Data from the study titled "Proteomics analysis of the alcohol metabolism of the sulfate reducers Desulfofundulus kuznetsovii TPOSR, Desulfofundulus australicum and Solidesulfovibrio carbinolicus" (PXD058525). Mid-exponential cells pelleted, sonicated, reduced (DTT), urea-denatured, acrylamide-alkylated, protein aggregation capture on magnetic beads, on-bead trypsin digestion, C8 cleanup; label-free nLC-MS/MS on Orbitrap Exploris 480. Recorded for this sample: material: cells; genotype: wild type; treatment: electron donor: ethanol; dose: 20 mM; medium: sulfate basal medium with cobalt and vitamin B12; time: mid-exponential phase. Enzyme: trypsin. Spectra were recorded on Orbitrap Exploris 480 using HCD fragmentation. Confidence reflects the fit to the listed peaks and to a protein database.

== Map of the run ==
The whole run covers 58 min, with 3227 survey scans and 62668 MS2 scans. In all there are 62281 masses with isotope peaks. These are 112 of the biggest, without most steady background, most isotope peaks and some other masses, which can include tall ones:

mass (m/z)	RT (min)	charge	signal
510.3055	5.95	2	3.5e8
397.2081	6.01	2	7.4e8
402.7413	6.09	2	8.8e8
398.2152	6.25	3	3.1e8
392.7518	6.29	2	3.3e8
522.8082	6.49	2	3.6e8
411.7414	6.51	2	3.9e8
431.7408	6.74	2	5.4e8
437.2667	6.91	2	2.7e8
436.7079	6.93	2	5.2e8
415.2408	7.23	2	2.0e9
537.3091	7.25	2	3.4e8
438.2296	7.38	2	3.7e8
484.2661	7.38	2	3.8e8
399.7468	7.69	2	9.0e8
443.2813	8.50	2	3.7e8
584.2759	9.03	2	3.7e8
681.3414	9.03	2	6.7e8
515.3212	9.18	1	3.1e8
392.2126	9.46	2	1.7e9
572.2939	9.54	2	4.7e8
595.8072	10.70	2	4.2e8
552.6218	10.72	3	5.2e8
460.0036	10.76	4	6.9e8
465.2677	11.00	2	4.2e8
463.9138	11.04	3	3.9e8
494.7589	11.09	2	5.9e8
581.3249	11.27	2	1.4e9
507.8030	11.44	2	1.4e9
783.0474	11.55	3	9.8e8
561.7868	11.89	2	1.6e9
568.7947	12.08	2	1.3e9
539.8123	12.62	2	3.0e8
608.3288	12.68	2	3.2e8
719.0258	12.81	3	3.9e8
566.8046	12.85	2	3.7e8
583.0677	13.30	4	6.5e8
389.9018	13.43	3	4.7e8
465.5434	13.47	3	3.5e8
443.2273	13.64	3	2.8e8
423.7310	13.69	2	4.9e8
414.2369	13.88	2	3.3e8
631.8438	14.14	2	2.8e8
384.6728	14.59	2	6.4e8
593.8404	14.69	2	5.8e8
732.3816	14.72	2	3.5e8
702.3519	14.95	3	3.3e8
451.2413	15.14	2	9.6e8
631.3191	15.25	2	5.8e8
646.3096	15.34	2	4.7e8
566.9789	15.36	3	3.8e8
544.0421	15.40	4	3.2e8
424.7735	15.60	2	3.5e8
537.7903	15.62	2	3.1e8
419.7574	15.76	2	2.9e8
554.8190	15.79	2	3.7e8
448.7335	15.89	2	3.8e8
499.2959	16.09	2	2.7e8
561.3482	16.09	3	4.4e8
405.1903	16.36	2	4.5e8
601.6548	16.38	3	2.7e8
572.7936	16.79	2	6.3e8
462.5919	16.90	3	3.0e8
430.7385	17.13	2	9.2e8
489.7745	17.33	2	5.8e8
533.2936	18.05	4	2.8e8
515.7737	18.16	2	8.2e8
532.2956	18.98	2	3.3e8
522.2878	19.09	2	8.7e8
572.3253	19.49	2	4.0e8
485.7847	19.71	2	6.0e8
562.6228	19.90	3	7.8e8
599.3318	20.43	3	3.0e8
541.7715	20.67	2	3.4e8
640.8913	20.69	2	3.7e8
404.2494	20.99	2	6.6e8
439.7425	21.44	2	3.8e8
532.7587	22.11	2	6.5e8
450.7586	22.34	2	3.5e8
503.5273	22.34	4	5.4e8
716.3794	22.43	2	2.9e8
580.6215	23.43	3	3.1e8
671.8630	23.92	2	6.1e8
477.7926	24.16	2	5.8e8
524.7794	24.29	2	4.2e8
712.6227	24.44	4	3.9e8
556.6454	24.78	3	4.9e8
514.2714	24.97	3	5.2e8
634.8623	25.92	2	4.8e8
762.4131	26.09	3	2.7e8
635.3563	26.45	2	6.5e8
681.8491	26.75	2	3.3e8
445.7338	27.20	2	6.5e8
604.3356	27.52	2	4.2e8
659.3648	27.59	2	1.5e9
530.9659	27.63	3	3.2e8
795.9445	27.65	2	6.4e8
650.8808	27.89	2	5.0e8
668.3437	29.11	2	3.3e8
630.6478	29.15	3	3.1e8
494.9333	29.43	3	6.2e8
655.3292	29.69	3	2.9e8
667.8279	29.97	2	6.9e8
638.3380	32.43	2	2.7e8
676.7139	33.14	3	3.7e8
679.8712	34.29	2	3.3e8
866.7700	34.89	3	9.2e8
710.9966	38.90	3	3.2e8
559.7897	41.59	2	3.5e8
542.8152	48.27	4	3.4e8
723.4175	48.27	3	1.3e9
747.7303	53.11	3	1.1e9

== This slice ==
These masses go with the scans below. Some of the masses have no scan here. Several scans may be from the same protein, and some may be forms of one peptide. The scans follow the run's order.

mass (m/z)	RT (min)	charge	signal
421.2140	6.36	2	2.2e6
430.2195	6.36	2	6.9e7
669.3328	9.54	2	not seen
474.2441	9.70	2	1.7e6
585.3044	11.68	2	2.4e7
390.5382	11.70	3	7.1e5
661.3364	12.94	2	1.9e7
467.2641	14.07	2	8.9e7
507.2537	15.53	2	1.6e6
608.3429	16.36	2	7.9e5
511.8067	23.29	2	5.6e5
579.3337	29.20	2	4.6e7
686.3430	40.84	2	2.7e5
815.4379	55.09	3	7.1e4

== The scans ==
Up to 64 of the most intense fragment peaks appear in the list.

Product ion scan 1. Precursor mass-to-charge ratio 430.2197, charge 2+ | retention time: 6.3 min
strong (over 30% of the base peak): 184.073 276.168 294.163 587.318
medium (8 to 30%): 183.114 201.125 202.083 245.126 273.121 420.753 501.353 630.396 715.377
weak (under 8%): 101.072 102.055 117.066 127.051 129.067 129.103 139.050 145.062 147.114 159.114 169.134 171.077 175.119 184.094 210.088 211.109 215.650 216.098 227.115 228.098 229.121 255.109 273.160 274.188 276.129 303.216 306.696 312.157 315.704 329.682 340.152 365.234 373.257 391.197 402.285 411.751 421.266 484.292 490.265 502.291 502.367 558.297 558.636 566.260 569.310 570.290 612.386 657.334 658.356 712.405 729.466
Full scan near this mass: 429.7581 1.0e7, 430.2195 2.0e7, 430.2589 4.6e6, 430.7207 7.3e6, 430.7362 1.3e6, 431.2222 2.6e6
Match: GSGAPVDTR, 99%
Fragment annotation: 175.119 is y1, 276.168 is y2, 391.197 is y3, 490.265 is y4, 587.318 is y5, 294.163 is y5++, 658.356 is y6, 329.682 is y6++, 715.377 is y7, 145.062 is b2, 202.083 is b3, 273.121 is b4, 569.310 is y5-H2O, 570.290 is y5-NH3, 127.051 is b2-H2O, 184.073 is b3-H2O, 255.109 is b4-H2O, 566.260 is b7-H2O, 117.066 is a2, 245.126 is a4, 101.072 is internal-GA-CO, 129.067 is internal-GA, 216.098 is internal-SGA, 312.157 is internal-PVD
Likely interfering peptide: EVEVVRK [z=2] - 147.114 is y1, 229.121 is b2, 303.216 is y2, 402.285 is y3, 501.353 is y4, 630.396 is y5, 712.405 is b6, 729.466 is y6

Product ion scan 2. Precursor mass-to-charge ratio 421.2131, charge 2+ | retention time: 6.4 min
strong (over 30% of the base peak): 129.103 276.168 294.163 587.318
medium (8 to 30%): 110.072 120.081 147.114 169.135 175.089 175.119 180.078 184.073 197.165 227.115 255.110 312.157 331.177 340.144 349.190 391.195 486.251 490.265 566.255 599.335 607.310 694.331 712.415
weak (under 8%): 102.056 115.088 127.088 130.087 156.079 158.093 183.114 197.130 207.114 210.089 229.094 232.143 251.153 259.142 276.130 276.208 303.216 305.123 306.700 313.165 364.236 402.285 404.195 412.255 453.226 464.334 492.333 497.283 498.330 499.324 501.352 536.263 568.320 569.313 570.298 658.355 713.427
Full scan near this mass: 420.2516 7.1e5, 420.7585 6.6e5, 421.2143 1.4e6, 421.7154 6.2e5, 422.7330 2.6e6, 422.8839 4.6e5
Compared with scan 1, this peptide measures about 18.01 Da lighter. Recurring here: that scan's y1, y2, y3, y4, y5, y5++ and y6. Moved by the same mass: scan 1's b3 to 184.073, b4 to 255.110.
Match: GS[-18.0106]GAPVDTR, 85%
Fragment annotation: 175.119 is y1, 276.168 is y2, 391.195 is y3, 490.265 is y4, 587.318 is y5, 294.163 is y5++, 658.355 is y6, 184.073 is b3, 255.110 is b4, 566.255 is b7, 158.093 is y1-NH3, 259.142 is y2-NH3, 569.313 is y5-H2O, 349.190 is y7-H2O++, 156.079 is a3, 227.115 is a4, 169.135 is internal-PV-CO, 197.130 is internal-PV, 312.157 is internal-PVD

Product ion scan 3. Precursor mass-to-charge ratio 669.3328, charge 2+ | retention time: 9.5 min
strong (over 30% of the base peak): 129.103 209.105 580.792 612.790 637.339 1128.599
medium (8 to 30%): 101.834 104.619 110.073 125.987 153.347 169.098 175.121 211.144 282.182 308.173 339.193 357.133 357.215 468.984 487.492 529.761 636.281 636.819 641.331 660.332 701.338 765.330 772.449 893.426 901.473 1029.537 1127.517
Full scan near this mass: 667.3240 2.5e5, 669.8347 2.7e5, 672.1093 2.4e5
Match: IPAYKEGDAM[+15.9949]AR, 99%
Fragment annotation: 175.121 is y1, 636.281 is y6, 765.330 is y7, 893.426 is y8, 1127.517 is y10, 612.790 is y11++, 211.144 is b2, 282.182 is b3, 580.792 is y11-CH4SO++, 660.332 is precursor-H2O++
Likely interfering peptide: AHVQEGEAVVAAR [z=2] - 209.105 is b2, 308.173 is b3, 901.473 is y9, 1029.537 is y10, 1128.599 is y11

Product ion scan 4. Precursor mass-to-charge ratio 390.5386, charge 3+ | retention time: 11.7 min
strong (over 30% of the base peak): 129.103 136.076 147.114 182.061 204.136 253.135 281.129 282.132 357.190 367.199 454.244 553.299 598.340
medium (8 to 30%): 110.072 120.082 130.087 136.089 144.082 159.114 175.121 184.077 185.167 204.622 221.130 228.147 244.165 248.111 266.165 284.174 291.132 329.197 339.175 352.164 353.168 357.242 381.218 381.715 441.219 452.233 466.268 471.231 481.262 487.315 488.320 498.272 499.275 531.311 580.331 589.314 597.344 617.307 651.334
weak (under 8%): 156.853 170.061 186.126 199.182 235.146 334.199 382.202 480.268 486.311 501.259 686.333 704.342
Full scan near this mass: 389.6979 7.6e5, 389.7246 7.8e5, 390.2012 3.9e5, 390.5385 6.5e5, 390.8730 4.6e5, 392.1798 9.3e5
Match: RAEPYSVYGK, 99%
Fragment annotation: 147.114 is y1, 204.136 is y2, 367.199 is y3, 466.268 is y4, 553.299 is y5, 228.147 is b2, 357.190 is b3, 454.244 is b4, 617.307 is b5, 704.342 is b6, 129.103 is y1-H2O, 130.087 is y1-NH3, 186.126 is y2-H2O, 686.333 is b6-H2O, 329.197 is a3, 589.314 is a5, 136.076 is immonium Y

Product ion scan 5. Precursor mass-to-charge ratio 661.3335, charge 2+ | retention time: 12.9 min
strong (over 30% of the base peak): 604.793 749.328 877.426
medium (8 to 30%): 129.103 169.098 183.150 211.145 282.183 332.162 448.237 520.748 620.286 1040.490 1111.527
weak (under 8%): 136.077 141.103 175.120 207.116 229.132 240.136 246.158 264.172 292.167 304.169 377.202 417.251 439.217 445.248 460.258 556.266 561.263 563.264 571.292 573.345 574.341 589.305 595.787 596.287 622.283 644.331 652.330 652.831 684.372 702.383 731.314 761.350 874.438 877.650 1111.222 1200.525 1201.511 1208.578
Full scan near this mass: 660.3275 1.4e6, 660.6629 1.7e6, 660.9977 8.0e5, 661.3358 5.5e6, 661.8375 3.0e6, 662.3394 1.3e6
Relative to scan 3, this peptide measures about 16.00 Da lighter. The peaks in common include scan 3's b2, b3 and y1. Moved by the same mass, divided by the ion's charge: that scan's y6 to 620.286, y7 to 749.328, y8 to 877.426, y10 to 1111.527, y11++ to 604.793.
Match: IPAYKEGDAMAR, 99%
Fragment annotation: 175.120 is y1, 246.158 is y2, 377.202 is y3, 448.237 is y4, 563.264 is y5, 620.286 is y6, 749.328 is y7, 877.426 is y8, 439.217 is y8++, 1040.490 is y9, 520.748 is y9++, 1111.527 is y10, 556.266 is y10++, 1208.578 is y11, 604.793 is y11++, 211.145 is b2, 282.183 is b3, 445.248 is b4, 573.345 is b5, 702.383 is b6, 874.438 is b8, 229.132 is y2-NH3, 731.314 is y7-H2O, 595.787 is y11-H2O++, 264.172 is b3-H2O, 684.372 is b6-H2O, 183.150 is a2, 417.251 is a4, 652.330 is precursor-H2O++, 141.103 is internal-PA-CO, 169.098 is internal-PA, 292.167 is internal-YK, 332.162 is internal-PAY, 460.258 is internal-PAYK, 589.305 is internal-PAYKE, 136.077 is immonium Y, 652.831 is precursor-H2O++ isotope

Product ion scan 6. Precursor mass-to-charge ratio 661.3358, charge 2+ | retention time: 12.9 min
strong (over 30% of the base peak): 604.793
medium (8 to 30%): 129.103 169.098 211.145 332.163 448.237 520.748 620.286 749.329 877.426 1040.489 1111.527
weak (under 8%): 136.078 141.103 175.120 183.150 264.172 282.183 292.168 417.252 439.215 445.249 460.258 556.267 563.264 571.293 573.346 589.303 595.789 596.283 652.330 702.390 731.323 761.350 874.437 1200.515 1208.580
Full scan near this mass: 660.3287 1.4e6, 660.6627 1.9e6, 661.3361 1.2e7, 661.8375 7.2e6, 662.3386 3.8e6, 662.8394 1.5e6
Same precursor as scan 5 and at about the same time. The peaks in common include that scan's y8, y8++, y9, y9++, y10, y10++, y11 and y11++.
Match: IPAYKEGDAMAR, 99%
Fragment annotation: 175.120 is y1, 448.237 is y4, 563.264 is y5, 620.286 is y6, 749.329 is y7, 877.426 is y8, 439.215 is y8++, 1040.489 is y9, 520.748 is y9++, 1111.527 is y10, 556.267 is y10++, 1208.580 is y11, 604.793 is y11++, 211.145 is b2, 282.183 is b3, 445.249 is b4, 573.346 is b5, 702.390 is b6, 874.437 is b8, 731.323 is y7-H2O, 595.789 is y11-H2O++, 596.283 is y11-NH3++, 264.172 is b3-H2O, 183.150 is a2, 417.252 is a4, 652.330 is precursor-H2O++, 141.103 is internal-PA-CO, 169.098 is internal-PA, 292.168 is internal-YK, 332.163 is internal-PAY, 460.258 is internal-PAYK, 589.303 is internal-PAYKE, 136.078 is immonium Y

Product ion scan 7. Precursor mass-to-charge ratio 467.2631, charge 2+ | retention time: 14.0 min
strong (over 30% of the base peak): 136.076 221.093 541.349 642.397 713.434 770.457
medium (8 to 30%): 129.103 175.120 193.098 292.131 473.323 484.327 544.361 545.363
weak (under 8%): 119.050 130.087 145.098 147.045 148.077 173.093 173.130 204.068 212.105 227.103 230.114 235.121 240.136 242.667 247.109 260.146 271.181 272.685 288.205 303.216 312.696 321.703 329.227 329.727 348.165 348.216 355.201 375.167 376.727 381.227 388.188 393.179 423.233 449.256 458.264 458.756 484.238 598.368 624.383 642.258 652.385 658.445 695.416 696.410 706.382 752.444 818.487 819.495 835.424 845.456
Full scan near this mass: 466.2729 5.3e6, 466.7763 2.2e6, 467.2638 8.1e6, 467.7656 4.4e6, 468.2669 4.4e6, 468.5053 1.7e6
Match: YGATGPVIR, 99%
Fragment annotation: 175.120 is y1, 288.205 is y2, 484.327 is y4, 242.667 is y4++, 541.349 is y5, 271.181 is y5++, 642.397 is y6, 321.703 is y6++, 713.434 is y7, 770.457 is y8, 221.093 is b2, 292.131 is b3, 393.179 is b4, 624.383 is y6-H2O, 312.696 is y6-H2O++, 696.410 is y7-NH3, 348.216 is y7-H2O++, 752.444 is y8-H2O, 376.727 is y8-H2O++, 375.167 is b4-H2O, 193.098 is a2, 458.756 is precursor-NH3++, 145.098 is internal-AT-CO, 173.093 is internal-AT, 212.105 is internal-GAT-H2O, 230.114 is internal-GAT, 355.201 is internal-TGPV, 136.076 is immonium Y

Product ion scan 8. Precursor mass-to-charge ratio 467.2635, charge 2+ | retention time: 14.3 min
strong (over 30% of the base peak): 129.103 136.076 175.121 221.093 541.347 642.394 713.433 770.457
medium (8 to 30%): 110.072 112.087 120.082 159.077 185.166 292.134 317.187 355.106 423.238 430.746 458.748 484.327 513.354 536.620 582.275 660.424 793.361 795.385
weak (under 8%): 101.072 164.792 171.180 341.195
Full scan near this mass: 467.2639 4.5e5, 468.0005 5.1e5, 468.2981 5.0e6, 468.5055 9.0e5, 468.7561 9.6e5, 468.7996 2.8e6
The same precursor as scan 7 and at about the same time. The peaks in common include scan 7's b2, b3, y1, y4, y5, y6, y7 and y8.
Match: YGATGPVIR, 99%
Fragment annotation: 175.121 is y1, 484.327 is y4, 541.347 is y5, 642.394 is y6, 713.433 is y7, 770.457 is y8, 221.093 is b2, 292.134 is b3, 458.748 is precursor-NH3++, 159.077 is internal-TG, 112.087 is immonium R-NH3, 136.076 is immonium Y

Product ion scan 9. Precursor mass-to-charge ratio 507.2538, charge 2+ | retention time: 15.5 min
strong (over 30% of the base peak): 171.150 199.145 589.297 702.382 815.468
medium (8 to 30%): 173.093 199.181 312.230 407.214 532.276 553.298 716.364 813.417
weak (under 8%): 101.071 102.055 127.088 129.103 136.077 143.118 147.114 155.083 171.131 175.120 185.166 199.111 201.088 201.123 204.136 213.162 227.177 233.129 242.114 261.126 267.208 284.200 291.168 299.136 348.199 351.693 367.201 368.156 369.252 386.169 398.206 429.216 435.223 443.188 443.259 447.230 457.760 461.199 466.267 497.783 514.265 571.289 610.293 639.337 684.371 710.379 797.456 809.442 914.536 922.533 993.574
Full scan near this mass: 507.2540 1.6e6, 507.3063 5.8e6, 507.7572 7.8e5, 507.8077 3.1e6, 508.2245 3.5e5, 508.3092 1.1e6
Compared with scan 4, the neutral mass is about 156.10 Da lighter. Shared peaks include that scan's y1, y2, y3, y4 and y5. Moved by the same mass: scan 4's b3 to 201.088 (b2 here), b5 to 461.199 (b4 here).
Match: AEPYSVYGK, 99%
Fragment annotation: 147.114 is y1, 204.136 is y2, 367.201 is y3, 466.267 is y4, 553.298 is y5, 716.364 is y6, 813.417 is y7, 407.214 is y7++, 201.088 is b2, 461.199 is b4, 129.103 is y1-H2O, 398.206 is y7-H2O++, 443.188 is b4-H2O, 173.093 is a2, 102.055 is immonium E, 136.077 is immonium Y
Likely interfering peptide: VVIIGPSGSGK [z=2] - 199.145 is b2, 291.168 is y3, 312.230 is b3, 435.223 is y5, 532.276 is y6, 589.297 is y7, 702.382 is y8, 815.468 is y9, 914.536 is y10

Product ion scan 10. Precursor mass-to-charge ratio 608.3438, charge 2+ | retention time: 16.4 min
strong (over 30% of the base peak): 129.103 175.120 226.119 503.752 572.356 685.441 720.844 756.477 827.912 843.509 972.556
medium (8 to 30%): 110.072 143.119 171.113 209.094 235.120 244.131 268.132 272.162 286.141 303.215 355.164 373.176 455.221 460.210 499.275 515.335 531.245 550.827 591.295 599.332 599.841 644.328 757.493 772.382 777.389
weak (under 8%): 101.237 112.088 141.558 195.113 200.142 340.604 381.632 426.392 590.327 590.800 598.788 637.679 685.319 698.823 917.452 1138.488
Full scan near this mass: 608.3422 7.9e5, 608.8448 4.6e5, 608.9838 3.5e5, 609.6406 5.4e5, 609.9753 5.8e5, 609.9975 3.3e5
Match: DKESAIGGIVAR, 99%
Fragment annotation: 175.120 is y1, 515.335 is y5, 572.356 is y6, 685.441 is y7, 756.477 is y8, 843.509 is y9, 972.556 is y10, 550.827 is y11++, 244.131 is b2, 373.176 is b3, 460.210 is b4, 531.245 is b5, 644.328 is b6, 226.119 is b2-H2O, 355.164 is b3-H2O, 599.332 is precursor-H2O++, 143.119 is internal-IG-CO, 171.113 is internal-IG, 272.162 is internal-SAI, 112.088 is immonium R-NH3

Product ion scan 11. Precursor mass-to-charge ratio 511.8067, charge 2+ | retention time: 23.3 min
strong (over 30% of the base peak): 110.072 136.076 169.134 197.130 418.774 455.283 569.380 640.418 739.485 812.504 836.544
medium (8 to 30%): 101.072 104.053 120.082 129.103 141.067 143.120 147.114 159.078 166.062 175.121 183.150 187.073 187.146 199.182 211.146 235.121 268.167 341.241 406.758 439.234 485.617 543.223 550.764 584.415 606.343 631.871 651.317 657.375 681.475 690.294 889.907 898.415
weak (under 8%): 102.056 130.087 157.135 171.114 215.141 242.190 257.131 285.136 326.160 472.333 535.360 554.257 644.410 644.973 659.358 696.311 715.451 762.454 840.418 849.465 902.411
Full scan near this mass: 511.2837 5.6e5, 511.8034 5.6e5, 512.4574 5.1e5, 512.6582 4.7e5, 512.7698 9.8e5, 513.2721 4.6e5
Match: GEPVAPLLAR, 99%
Fragment annotation: 175.121 is y1, 472.333 is y4, 569.380 is y5, 640.418 is y6, 739.485 is y7, 836.544 is y8, 418.774 is y8++, 187.073 is b2, 159.078 is a2, 268.167 is internal-PVA, 102.056 is immonium E
Likely interfering peptide: HFEEFYPPVIKK [z=3] - 147.114 is y1, 285.136 is b2, 543.223 is b4, 584.415 is y5, 681.475 is y6, 690.294 is b5

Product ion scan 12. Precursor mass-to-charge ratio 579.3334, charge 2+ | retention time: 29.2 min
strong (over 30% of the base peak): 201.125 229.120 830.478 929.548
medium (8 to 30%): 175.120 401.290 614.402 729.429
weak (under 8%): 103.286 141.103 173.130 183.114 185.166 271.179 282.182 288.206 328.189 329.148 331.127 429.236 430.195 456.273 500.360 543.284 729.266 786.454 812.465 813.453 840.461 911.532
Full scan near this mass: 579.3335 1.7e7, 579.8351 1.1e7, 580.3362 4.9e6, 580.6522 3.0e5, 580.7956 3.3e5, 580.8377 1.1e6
Match: DLVTDNVILR, 99%
Fragment annotation: 175.120 is y1, 288.206 is y2, 401.290 is y3, 500.360 is y4, 614.402 is y5, 729.429 is y6, 830.478 is y7, 929.548 is y8, 229.120 is b2, 328.189 is b3, 429.236 is b4, 271.179 is y2-NH3, 812.465 is y7-H2O, 813.453 is y7-NH3, 911.532 is y8-H2O, 456.273 is y8-H2O++, 201.125 is a2, 329.148 is internal-DNV, 331.127 is internal-TDN, 430.195 is internal-VTDN

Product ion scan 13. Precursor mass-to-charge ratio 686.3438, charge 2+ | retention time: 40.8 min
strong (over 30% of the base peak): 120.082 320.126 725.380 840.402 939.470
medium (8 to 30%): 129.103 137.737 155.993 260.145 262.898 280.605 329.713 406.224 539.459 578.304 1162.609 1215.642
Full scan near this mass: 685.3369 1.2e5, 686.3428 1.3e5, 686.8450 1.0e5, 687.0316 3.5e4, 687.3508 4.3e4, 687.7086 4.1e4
Match: FGDLVDFFGAQR, 90%
Fragment annotation: 578.304 is y5, 725.380 is y6, 840.402 is y7, 939.470 is y8, 320.126 is b3, 120.082 is immonium F

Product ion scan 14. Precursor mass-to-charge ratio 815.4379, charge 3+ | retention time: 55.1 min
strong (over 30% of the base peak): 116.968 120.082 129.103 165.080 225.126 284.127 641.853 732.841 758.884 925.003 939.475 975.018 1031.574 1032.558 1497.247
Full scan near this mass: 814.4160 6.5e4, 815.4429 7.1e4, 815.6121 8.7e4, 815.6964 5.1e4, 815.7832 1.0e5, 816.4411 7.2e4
Match: DPAVITPDTDLYAVMEVILGRR, 60%
Fragment annotation: 975.018 is y17++, 1031.574 is y18++, 284.127 is b3

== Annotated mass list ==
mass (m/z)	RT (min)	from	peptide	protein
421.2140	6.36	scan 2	GS[-18.0106]GAPVDTR	nuoD
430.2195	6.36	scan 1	GSGAPVDTR	nuoD
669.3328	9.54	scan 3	IPAYKEGDAM[+15.9949]AR	nuoD
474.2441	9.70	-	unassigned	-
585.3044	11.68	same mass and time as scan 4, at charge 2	RAEPYSVYGK	nuoD
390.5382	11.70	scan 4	RAEPYSVYGK	nuoD
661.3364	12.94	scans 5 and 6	IPAYKEGDAMAR	nuoD
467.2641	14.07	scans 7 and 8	YGATGPVIR	nuoD
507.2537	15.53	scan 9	AEPYSVYGK	nuoD
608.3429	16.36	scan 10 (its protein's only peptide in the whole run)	DKESAIGGIVAR	Sodium-independent anion transporter (A0A4P6HJM7) (rests on one peptide)
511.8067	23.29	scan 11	GEPVAPLLAR	Polya polymerase (A0A4P6HM11)
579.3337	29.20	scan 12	DLVTDNVILR	nuoD
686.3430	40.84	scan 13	FGDLVDFFGAQR	Polya polymerase (A0A4P6HM11)
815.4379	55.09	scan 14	DPAVITPDTDLYAVMEVILGRR (uncertain)	Polya polymerase (A0A4P6HM11), if the peptide is right

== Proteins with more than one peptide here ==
- Scans 1, 2, 3, 4, 5, 6, 7, 8, 9 and 12: 6 peptides of NADH-quinone oxidoreductase subunit D (nuoD, A0A4P6HLG8, Solidesulfovibrio carbinolicus). These scans cover residues 207-216, 233-260 and 265-276 of its 385 residues.
- Scans 11 and 13: 2 peptides of Polya polymerase (C3Y92_10580, A0A4P6HM11, Solidesulfovibrio carbinolicus). These scans cover residues 599-610 and 886-895 of its 927 residues. Scan 14 may belong here too.